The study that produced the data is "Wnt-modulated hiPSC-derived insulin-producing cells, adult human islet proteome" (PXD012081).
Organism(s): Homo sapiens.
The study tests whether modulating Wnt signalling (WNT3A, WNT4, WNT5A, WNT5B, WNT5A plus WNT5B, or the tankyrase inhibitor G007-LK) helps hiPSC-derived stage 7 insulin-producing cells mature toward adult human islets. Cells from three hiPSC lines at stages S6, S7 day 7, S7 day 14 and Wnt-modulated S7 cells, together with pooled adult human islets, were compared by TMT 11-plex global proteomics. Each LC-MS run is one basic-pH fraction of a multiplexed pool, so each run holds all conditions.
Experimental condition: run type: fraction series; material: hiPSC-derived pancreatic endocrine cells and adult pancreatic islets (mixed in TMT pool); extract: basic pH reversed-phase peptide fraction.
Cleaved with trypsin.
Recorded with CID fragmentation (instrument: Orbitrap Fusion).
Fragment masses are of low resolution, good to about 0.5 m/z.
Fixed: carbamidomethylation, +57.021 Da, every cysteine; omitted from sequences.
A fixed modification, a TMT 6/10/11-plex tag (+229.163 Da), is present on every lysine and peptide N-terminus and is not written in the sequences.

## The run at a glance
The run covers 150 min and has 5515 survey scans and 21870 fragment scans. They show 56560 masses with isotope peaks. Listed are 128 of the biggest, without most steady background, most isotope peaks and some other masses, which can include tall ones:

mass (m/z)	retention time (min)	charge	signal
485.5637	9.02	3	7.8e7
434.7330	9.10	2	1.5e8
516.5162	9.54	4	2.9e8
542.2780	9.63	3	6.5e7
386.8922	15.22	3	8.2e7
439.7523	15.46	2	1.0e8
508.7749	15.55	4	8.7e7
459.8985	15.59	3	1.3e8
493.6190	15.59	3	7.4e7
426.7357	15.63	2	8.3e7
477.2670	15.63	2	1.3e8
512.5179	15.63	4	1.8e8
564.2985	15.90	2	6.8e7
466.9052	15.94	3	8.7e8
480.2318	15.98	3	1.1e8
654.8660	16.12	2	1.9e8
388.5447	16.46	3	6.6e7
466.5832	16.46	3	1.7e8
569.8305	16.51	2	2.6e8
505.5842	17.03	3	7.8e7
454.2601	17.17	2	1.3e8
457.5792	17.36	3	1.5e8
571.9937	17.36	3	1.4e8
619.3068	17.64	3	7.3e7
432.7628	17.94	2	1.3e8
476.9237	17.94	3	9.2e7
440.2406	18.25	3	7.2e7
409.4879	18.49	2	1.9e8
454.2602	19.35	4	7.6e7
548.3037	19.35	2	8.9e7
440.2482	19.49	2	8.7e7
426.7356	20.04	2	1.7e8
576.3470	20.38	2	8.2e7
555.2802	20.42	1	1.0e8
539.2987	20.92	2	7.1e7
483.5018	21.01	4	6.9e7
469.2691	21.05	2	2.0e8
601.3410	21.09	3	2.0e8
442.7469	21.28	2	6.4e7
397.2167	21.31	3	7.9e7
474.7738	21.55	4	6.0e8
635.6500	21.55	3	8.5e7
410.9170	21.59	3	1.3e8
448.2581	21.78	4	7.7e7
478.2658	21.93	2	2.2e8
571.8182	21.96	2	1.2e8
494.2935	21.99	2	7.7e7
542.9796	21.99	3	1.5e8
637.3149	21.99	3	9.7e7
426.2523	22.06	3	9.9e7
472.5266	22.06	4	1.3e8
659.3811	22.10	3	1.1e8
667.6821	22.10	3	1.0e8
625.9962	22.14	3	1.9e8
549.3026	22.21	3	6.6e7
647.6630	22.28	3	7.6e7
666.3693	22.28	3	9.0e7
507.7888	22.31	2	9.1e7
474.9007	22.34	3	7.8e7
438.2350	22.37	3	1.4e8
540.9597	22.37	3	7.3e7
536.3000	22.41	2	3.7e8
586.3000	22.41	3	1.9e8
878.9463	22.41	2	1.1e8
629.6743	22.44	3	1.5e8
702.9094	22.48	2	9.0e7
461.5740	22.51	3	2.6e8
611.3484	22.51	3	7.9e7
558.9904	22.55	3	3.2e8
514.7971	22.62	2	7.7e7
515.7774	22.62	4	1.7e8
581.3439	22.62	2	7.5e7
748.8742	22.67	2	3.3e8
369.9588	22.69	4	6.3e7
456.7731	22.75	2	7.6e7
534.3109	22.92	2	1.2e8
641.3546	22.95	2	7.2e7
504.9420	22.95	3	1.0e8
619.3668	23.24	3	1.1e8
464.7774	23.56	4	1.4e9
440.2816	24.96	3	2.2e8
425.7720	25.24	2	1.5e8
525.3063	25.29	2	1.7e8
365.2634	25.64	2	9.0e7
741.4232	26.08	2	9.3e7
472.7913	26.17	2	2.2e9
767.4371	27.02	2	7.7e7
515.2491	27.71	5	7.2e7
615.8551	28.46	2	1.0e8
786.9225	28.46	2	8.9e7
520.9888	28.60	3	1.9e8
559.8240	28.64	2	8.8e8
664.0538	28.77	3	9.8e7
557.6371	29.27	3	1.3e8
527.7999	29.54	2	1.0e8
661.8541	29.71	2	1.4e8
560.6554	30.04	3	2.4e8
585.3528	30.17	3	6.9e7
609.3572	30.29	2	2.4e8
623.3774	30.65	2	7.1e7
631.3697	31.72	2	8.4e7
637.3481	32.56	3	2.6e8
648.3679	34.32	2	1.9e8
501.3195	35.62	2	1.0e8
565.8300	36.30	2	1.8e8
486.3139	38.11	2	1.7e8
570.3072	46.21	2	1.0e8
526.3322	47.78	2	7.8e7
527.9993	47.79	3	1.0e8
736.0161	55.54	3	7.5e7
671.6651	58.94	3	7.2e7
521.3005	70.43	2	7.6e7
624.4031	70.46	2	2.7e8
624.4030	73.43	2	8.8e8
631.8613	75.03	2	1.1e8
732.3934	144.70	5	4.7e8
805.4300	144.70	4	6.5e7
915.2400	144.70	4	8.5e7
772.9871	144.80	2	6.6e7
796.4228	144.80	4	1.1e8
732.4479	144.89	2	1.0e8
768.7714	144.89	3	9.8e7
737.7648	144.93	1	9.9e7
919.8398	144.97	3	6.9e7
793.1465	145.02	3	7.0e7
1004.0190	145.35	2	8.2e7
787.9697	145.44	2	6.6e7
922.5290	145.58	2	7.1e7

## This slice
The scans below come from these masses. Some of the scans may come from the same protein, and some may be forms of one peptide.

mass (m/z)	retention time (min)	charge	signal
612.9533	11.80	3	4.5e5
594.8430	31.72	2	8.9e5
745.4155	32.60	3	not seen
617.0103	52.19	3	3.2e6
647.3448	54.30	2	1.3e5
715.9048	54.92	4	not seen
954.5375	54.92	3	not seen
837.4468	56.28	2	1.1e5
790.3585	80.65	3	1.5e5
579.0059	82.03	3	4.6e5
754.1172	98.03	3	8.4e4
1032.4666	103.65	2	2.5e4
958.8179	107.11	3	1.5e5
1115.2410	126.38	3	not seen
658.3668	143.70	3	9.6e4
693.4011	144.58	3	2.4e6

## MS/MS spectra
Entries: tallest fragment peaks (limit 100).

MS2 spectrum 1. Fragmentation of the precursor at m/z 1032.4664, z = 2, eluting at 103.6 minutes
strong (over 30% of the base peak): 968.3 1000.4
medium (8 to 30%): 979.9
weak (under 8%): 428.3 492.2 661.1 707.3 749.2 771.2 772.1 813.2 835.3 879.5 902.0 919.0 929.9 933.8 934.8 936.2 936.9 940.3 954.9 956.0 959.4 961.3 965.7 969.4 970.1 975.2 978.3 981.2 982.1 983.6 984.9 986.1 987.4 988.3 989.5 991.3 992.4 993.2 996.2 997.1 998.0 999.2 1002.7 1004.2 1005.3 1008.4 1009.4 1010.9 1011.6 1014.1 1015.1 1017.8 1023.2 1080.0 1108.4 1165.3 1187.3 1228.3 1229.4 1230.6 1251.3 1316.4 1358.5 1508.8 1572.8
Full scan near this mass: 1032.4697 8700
Interpreted peaks:
  813.2 y7
  1229.4 y11
  1572.8 y14 +TLE
  835.3 b5
  1251.3 b9
  968.3 y9-NH3
  969.4 y9-NH3 isotope
  1230.6 y11 isotope
Plausible peptides:
1) M[+15.9949]DTLEPFGDEFSGM[+15.9949]AR (confidence 90%)
From: Semaphorin-6A (SEMA6A, Q9H2E6)

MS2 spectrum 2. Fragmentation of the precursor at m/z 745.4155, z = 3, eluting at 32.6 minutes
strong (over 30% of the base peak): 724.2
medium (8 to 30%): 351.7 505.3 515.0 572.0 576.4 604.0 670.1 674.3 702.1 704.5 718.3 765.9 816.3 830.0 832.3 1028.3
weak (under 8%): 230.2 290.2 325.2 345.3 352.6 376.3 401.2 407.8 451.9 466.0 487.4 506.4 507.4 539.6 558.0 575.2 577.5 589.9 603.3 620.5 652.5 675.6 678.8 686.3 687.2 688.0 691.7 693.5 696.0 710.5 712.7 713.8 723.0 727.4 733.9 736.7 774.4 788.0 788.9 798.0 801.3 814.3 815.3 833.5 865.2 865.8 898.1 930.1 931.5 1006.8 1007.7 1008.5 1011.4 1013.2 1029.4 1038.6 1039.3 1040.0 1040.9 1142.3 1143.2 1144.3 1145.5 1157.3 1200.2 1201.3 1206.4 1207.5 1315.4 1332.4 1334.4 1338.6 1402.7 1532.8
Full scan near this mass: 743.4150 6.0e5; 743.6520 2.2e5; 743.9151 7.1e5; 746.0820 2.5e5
Interpreted peaks:
  376.3 y1 +K
  505.3 y2 +E
  576.4 y3 +A
  704.5 y4 +Q
  832.3 y5 +Q
  931.5 y6 +V
  1028.3 y7 +P
  515.0 y7^2
  351.7 b2^2 +KD
  604.0 b6^2
  652.5 b7^2 +P
  702.1 b8^2 +V
  765.9 b9^2 +Q
  830.0 b10^2 +Q
  930.1 b12^2 +AE
  686.3 y4-H2O
  674.3 a2
  506.4 y2 isotope
  577.5 y3 isotope
  833.5 y5 isotope
  1029.4 y7 isotope
Plausible peptides:
1) KDVEM[+15.9949]EPVQQAEK (confidence 99%)
From: Rho-associated protein kinase 1 (ROCK1, Q13464)

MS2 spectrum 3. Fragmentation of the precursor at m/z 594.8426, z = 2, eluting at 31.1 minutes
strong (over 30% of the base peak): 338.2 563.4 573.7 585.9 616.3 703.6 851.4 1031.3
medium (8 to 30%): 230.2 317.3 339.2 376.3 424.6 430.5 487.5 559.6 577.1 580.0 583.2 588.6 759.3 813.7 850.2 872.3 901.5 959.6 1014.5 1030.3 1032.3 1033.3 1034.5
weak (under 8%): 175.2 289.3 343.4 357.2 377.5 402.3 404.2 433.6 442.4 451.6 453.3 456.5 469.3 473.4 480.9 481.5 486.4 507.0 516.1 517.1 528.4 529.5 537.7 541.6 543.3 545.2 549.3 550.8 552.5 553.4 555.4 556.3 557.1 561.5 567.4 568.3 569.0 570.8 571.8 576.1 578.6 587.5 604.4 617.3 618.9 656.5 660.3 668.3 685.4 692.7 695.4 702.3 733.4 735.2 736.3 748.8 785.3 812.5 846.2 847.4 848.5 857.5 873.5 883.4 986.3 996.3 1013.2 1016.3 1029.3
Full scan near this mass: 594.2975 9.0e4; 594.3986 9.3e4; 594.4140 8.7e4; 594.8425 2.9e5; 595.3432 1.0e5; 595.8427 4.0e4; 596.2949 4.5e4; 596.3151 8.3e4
Interpreted peaks:
  175.2 y1 +R
  486.4 y4 +PTL
  573.7 y5 +S
  702.3 y6 +E
  759.3 y7 +G
  872.3 y8 +L
  317.3 b1 +S
  430.5 b2 +L
  487.5 b3 +G
  616.3 b4 +E
  703.6 b5 +S
  901.5 b7 +PT
  1014.5 b8 +L
  555.4 y5-H2O
  883.4 b7-H2O
  289.3 a1
  402.3 a2
  585.9 p-H2O^2
  617.3 b4 isotope
Plausible peptides:
1) SLGESPTLR (confidence 99%)
From: Semaphorin-6A (SEMA6A, Q9H2E6)

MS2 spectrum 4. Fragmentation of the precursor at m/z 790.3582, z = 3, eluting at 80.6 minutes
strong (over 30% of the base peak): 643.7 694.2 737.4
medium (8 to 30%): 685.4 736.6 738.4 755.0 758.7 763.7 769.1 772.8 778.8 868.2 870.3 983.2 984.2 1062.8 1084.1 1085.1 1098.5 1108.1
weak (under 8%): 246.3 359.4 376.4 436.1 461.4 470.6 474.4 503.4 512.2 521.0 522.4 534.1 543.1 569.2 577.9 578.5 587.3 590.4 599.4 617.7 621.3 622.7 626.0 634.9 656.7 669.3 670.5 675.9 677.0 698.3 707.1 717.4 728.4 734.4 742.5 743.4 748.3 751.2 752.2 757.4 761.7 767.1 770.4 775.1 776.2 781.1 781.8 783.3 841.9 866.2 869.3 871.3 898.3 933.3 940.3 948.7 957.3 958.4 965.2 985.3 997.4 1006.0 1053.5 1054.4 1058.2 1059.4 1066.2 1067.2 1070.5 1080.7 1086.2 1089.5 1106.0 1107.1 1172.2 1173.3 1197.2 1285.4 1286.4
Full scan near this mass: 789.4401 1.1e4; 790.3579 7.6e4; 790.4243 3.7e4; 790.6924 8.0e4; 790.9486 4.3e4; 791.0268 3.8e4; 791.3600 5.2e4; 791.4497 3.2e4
Interpreted peaks:
  621.3 y5
  781.1 y6 +C
  868.2 y7 +S
  983.2 y8 +D
  1084.1 y9 +T
  669.3 b3 +EYF
  783.3 b4 +N
  870.3 b5 +S
  957.3 b6 +S
  1285.4 b9 +TNL
  643.7 b9^2
  694.2 b10^2 +T
  1062.8 b16^2
  1098.5 b17^2 +A
  869.3 y7 isotope
  871.3 b5 isotope
  958.4 b6 isotope
  984.2 y8 isotope
  1085.1 y9 isotope
  1286.4 b9 isotope
Plausible peptides:
1) EYFNSSTNLTDSCM[+15.9949]DLAR (confidence 99%)
From: NBAS subunit of NRZ tethering complex (NBAS, A2RRP1)

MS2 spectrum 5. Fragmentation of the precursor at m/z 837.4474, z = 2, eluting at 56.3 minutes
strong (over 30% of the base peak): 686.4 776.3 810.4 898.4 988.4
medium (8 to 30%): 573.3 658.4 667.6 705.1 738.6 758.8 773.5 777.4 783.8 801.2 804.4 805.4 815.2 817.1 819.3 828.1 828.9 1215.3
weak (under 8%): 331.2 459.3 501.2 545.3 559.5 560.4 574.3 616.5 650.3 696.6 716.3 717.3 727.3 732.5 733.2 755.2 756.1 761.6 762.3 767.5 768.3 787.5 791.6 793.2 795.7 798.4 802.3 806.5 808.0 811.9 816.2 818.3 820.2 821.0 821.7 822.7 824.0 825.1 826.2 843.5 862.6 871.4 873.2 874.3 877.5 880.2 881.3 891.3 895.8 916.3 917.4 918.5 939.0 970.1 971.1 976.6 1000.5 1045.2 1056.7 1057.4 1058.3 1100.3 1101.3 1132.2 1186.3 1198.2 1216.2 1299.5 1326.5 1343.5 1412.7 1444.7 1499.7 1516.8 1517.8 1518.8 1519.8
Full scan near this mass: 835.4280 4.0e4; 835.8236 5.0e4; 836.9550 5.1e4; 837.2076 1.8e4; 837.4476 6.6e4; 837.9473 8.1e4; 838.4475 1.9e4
Interpreted peaks: no ion series assigned
Plausible peptides: unidentified

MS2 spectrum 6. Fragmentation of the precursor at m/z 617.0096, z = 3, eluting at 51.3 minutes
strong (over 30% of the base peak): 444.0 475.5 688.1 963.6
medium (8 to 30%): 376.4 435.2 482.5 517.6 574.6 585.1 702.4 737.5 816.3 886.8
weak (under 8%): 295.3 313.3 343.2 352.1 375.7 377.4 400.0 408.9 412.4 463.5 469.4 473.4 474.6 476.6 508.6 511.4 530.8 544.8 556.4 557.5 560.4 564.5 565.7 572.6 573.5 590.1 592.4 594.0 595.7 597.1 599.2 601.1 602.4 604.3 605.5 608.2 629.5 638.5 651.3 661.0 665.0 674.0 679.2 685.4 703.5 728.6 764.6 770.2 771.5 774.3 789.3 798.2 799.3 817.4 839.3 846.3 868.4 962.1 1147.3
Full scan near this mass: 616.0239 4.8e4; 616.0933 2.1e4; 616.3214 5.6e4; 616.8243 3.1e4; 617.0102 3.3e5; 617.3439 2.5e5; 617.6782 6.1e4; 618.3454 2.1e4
Interpreted peaks:
  376.4 y1 +K
  475.5 y2 +V
  702.4 y4 +QV
  886.8 y6 +PS
  444.0 y6^2
  517.6 y7^2 +M[+15.9949]
  816.3 b5
  963.6 b6 +M[+15.9949]
  482.5 b6^2
  638.5 b9^2 +PSQ
  688.1 b10^2 +V
  435.2 y6-H2O^2 or y6-NH3^2
  574.6 y3 or b8^2
  737.5 b11^2 or y11-H2O^2
  377.4 y1 isotope
  476.6 y2 isotope
  817.4 b5 isotope
Plausible peptides:
1) QEESLM[+15.9949]PSQVVK (confidence 99%)
From: EH domain-containing protein 1 (EHD1, Q9H4M9)

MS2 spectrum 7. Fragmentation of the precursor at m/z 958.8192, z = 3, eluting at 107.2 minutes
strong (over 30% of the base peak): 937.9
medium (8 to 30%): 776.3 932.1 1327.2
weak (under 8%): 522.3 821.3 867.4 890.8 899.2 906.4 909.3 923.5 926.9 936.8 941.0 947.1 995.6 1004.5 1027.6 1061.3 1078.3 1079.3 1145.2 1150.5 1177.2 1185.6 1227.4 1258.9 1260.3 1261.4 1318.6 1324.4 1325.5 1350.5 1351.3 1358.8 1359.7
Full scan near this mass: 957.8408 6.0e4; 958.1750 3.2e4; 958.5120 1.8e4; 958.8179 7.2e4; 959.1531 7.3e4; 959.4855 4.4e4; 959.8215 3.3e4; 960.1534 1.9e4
Interpreted peaks:
  776.3 y11^2
  899.2 b11^2
  1027.6 b13^2 +QE
  937.9 y14-H2O^2
Plausible peptides:
1) QM[+15.9949]AYENLNDKDQELGEYLAR (confidence 99%)
From: Secretogranin-2 (SCG2, P13521)

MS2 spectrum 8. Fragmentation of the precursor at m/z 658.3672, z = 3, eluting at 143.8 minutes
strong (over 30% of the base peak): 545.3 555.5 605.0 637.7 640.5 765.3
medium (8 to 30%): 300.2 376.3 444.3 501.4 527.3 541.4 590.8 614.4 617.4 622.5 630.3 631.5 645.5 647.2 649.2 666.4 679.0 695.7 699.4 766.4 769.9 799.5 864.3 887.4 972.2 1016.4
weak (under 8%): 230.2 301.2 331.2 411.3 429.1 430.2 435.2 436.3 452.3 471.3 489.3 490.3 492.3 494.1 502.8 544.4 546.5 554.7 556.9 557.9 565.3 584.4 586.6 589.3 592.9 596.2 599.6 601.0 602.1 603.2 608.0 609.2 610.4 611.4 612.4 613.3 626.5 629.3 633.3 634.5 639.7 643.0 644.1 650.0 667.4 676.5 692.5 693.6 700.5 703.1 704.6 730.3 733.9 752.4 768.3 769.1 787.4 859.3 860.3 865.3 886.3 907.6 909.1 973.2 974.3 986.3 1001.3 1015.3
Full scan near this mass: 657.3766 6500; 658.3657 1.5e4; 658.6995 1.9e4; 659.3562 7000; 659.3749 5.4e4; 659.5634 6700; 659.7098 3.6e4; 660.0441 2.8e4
Interpreted peaks:
  452.3 y3 +YNR
  565.3 y4 +L
  666.4 y5 +T
  765.3 y6 +V
  864.3 y7 +V
  501.4 y8^2 +H
  637.7 y10^2 +CL
  471.3 b2 +QL
  584.4 b3 +L
  699.4 b4 +N[+0.9840]
  555.5 b7^2 +CLH
  605.0 b8^2 +V
  649.2 y5-NH3
  799.5 y13-H2O^2
  645.5 b9-H2O^2
  695.7 y11^2 or b10-H2O^2
  667.4 y5 isotope
  700.5 b4 isotope
  766.4 y6 isotope
  865.3 y7 isotope
Plausible peptides:
1) QLLN[+0.9840]CLHVVTLYNR (confidence 99%)
From: Glycogen phosphorylase, brain form (PYGB, P11216)

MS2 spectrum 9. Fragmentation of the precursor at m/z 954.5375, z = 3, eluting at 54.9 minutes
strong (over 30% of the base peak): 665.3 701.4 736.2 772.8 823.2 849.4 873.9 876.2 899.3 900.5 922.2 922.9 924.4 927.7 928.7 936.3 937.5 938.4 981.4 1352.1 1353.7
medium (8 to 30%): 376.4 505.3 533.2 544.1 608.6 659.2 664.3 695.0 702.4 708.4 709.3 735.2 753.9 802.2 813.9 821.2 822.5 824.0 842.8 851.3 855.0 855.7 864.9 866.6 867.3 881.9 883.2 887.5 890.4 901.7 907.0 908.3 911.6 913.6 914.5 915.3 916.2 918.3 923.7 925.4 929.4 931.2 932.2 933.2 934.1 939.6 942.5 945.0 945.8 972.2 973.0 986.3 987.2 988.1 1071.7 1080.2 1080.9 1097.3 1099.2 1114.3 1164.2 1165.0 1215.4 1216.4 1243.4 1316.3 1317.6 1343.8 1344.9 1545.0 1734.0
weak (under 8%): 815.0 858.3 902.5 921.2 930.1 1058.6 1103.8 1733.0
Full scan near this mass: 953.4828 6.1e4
Interpreted peaks:
  505.3 y2 +EK
  701.4 y4 +PV
  802.2 y5 +T
  899.3 y6 +P
  986.3 y7 +S
  1114.3 y8 +Q
  887.5 y14^2
  1164.2 y17^2 +PVK
  533.2 b3 +SSE
  708.4 b9^2
  873.9 b12^2 +QTT
  981.4 b14^2 +QS
  1080.2 b16^2 +PT
  1097.3 y8-NH3
  1058.6 a6
  659.2 y10^2 or b8^2
  772.8 y12^2 or b10^2
  823.2 b11^2 or y13^2
  1215.4 y9 or b7
  702.4 y4 isotope
  987.2 y7 isotope
Plausible peptides:
1) SSEPVKETVQTTQSPTPVEK as its M+2 isotope (confidence 99%)
From: SR-related and CTD-associated factor 8 (SCAF8, Q9UPN6)

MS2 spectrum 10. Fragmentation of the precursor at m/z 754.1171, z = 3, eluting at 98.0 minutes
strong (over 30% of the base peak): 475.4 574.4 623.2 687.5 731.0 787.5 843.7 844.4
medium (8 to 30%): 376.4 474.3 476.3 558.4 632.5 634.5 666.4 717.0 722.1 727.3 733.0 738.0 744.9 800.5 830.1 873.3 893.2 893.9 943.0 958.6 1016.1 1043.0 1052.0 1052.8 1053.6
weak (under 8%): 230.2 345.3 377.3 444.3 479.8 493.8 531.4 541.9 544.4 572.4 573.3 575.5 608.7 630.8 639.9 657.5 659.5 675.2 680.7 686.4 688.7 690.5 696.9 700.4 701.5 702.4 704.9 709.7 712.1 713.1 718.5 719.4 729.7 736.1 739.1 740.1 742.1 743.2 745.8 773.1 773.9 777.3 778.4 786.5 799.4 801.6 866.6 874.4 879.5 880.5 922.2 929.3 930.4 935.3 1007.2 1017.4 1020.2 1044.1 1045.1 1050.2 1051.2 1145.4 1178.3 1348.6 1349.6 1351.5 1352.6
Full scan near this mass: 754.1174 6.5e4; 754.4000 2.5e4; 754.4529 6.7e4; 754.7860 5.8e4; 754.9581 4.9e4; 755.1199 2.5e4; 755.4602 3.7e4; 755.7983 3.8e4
Interpreted peaks:
  376.4 y1 +K
  475.4 y2 +V
  574.4 y3 +V
  687.5 y4 +L
  800.5 y5 +L
  345.3 b1 +D
  558.4 b6^2
  623.2 b7^2 +E
  666.4 b8^2 +S
  731.0 b9^2 +E
  787.5 b10^2 +L
  844.4 b11^2 +L
  893.9 b12^2 +V
  943.0 b13^2 +V
  722.1 b9-H2O^2
  958.6 y13^2 or a5
  377.3 y1 isotope
  476.3 y2 isotope
  575.5 y3 isotope
  688.7 y4 isotope
  801.6 y5 isotope
Plausible peptides:
1) DGQKVEESELLVVK (confidence 99%)
From: Obscurin-like protein 1 (OBSL1, O75147)

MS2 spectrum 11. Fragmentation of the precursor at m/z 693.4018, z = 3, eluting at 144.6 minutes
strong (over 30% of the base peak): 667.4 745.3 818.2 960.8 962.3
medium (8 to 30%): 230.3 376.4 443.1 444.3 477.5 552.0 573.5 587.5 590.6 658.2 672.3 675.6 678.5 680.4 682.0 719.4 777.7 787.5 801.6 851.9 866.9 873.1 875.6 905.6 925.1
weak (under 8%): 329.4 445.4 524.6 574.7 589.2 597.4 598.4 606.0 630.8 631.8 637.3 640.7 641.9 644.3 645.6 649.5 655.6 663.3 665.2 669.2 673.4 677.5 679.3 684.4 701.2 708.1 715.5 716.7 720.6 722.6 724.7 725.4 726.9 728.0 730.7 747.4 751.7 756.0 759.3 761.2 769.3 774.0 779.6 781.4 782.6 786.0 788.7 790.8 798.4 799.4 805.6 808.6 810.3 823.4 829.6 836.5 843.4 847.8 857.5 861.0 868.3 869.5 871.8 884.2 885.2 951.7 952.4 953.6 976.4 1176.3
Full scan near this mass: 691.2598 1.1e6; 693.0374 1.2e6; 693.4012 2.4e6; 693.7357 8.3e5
Interpreted peaks:
  376.4 y1 +K
  477.5 y2 +T
  590.6 y3 +I
  719.4 y4 +E
  905.6 y5 +W
  667.4 y7^2 +KA
  818.2 y9^2 +WD
  875.6 y10^2 +D
  329.4 b1 +V
  444.3 b2 +D
  552.0 b5^2 +WDK
  587.5 b6^2 +A
  680.4 b7^2 +W
  801.6 b9^2 +EI
  851.9 b10^2 +T
  573.5 y3-NH3
  745.3 b4 or b8^2
  445.4 b2 isotope
Plausible peptides:
1) VDWDKAWEITK (confidence 99%)
From: Glycogen phosphorylase, brain form (PYGB, P11216)

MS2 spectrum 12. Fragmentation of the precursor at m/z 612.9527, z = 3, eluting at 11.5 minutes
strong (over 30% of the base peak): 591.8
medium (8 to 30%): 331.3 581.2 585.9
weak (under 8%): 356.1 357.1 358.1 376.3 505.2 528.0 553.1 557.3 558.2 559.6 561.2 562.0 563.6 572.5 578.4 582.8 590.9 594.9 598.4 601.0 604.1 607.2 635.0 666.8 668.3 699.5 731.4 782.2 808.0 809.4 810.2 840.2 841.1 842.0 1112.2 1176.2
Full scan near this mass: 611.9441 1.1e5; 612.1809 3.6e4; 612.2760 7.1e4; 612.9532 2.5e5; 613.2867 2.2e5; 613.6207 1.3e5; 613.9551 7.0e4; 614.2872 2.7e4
Interpreted peaks:
  376.3 y1 +K
  505.2 y2 +E
  331.3 b3^2 +RCD
Plausible peptides:
1) RCDM[+15.9949]CSNYEK (confidence 90%)
From: Rab GTPase-binding effector protein 1 (RABEP1, Q15276)

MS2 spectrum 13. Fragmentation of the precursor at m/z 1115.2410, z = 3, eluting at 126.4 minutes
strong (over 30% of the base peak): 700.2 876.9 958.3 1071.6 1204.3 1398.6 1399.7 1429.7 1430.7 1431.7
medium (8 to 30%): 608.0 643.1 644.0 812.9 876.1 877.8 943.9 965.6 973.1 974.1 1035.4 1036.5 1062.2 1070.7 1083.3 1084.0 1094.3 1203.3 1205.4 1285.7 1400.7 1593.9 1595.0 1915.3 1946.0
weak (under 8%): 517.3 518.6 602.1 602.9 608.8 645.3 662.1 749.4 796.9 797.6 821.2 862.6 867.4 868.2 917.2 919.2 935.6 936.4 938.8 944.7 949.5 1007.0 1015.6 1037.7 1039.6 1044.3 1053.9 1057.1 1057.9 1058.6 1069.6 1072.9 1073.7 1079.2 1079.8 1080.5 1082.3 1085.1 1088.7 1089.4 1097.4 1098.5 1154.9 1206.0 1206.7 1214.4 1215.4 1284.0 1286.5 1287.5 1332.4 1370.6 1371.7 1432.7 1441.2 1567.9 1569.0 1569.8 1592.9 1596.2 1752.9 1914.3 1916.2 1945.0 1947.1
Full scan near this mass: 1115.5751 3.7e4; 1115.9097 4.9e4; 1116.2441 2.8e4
Interpreted peaks:
  1035.4 y10
  1429.7 y14
  796.9 y15^2 +Y
  1946.0 y18 +PQQ
  749.4 b4
  608.0 b9^2
  1285.7 b10 +A
  643.1 b10^2
  1398.6 b11 +L
  700.2 b11^2
  812.9 b13^2 +PQ
  876.9 b14^2 +Q
  958.3 b15^2 +Y
  1062.2 b17-H2O^2
  1430.7 b25-H2O^2
  1203.3 y12 or b20^2
  1947.1 y18 isotope
Plausible peptides:
1) SFREPAPAEALPQQYPEPAPAALCGPPPR (confidence 99%)
From: Interferon regulatory factor 2-binding protein 1 (IRF2BP1, Q8IU81)

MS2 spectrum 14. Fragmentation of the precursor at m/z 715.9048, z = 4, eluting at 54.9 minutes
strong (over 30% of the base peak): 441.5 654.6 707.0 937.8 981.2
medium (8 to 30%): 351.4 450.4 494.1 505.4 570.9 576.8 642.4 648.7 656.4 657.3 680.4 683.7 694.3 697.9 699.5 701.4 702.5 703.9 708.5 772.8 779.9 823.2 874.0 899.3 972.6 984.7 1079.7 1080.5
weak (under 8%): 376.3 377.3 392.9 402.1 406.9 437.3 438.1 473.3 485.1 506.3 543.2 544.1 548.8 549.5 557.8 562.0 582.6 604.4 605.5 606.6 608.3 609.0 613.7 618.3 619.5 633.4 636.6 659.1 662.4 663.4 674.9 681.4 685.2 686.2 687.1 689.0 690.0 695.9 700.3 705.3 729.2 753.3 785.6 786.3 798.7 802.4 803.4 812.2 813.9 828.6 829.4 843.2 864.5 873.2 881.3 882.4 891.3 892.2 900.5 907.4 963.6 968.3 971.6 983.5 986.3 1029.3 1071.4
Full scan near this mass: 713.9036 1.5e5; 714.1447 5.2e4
Interpreted peaks:
  505.4 y2 +EK
  604.4 y3 +V
  701.4 y4 +P
  351.4 y4^2
  802.4 y5 +T
  899.3 y6 +P
  450.4 y6^2
  708.5 b9^2
  937.8 b13^2
  981.2 b14^2 +S
  1080.5 b16^2 +PT
  772.8 y12^2 or b10^2
  823.2 y13^2 or b11^2
  506.3 y2 isotope
  803.4 y5 isotope
  900.5 y6 isotope
Plausible peptides:
1) SSEPVKETVQTTQSPTPVEK as its M+1 isotope (confidence 98%)
From: SR-related and CTD-associated factor 8 (SCAF8, Q9UPN6)

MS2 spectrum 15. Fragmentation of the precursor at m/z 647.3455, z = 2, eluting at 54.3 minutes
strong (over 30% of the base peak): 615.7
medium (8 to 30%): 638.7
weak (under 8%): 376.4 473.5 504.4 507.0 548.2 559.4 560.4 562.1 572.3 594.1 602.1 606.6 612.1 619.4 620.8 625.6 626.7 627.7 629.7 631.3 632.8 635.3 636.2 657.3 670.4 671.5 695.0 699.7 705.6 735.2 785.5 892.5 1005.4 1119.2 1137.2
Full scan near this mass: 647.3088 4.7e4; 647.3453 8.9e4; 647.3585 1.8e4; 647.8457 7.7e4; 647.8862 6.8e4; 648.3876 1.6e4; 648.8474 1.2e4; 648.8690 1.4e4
Interpreted peaks:
  559.4 b3 +TVE
Plausible peptides:
1) TVEWLNM[+15.9949]R (confidence 55%)
2) SRVCRCAR (confidence 15%)
From: Patatin-like phospholipase domain-containing protein 6 (PNPLA6, Q8IY17) (or a close relative), if the peptide is right

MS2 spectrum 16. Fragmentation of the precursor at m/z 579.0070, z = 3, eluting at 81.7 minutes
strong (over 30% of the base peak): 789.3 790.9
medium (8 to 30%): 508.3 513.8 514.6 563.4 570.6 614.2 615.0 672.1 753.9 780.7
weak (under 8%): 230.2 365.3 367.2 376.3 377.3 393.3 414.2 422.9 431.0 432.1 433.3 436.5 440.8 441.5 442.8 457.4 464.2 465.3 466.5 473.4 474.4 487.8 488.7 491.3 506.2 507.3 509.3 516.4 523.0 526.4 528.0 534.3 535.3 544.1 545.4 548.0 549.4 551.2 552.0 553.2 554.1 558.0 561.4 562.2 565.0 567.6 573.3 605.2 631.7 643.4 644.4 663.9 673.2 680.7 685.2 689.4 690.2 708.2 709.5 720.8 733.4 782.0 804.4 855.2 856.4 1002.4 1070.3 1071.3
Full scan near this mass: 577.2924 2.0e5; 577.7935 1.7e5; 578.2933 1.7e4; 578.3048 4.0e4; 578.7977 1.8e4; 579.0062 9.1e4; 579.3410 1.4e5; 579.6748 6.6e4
Interpreted peaks:
  376.3 y1 +K
  440.8 y3^2 +FK
  514.6 y4^2 +F
  614.2 y6^2 +AE
  672.1 y7^2 +D
  393.3 b1 +Y
  508.3 b2 +D
  708.2 b4 +AE
  680.7 b7^2 +FFK
  561.4 b3-H2O
  573.3 p-H2O^3
  377.3 y1 isotope
  509.3 b2 isotope
Plausible peptides:
1) YDAEFFKK (confidence 99%)
From: NBAS subunit of NRZ tethering complex (NBAS, A2RRP1)

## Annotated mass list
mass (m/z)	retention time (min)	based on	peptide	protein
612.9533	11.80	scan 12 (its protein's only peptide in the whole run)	RCDM[+15.9949]CSNYEK	RABEP1 (rests on one peptide)
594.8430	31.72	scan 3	SLGESPTLR	SEMA6A
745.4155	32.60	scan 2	KDVEM[+15.9949]EPVQQAEK	ROCK1
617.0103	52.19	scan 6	QEESLM[+15.9949]PSQVVK	EHD1
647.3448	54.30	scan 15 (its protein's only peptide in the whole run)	TVEWLNM[+15.9949]R (uncertain)	PNPLA6 (or a close relative), if the peptide is right (rests on one peptide)
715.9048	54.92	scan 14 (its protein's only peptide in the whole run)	SSEPVKETVQTTQSPTPVEK as its M+1 isotope	SCAF8 (rests on one peptide)
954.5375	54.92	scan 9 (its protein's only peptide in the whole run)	SSEPVKETVQTTQSPTPVEK as its M+2 isotope	SCAF8 (rests on one peptide)
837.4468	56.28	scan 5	unlabelled	-
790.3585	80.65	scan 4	EYFNSSTNLTDSCM[+15.9949]DLAR	NBAS
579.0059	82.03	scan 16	YDAEFFKK	NBAS
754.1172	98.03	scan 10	DGQKVEESELLVVK	OBSL1
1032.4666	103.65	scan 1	M[+15.9949]DTLEPFGDEFSGM[+15.9949]AR	SEMA6A
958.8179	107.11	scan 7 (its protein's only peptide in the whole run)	QM[+15.9949]AYENLNDKDQELGEYLAR	SCG2 (rests on one peptide)
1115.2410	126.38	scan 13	SFREPAPAEALPQQYPEPAPAALCGPPPR	IRF2BP1
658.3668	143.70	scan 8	QLLN[+0.9840]CLHVVTLYNR	PYGB
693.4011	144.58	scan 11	VDWDKAWEITK	PYGB

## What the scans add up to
- Scans 1 and 3: 2 peptides of Semaphorin-6A (SEMA6A, Q9H2E6). These scans cover residues 149-164 and 200-208 of its 1030 residues.
- Scans 4 and 16: 2 peptides of NBAS subunit of NRZ tethering complex (NBAS, A2RRP1). These scans cover residues 712-719 and 1180-1197 of its 2371 residues.
- Scans 8 and 11: 2 peptides of Glycogen phosphorylase, brain form (PYGB, P11216). These scans cover residues 360-370 and 577-590 of its 843 residues.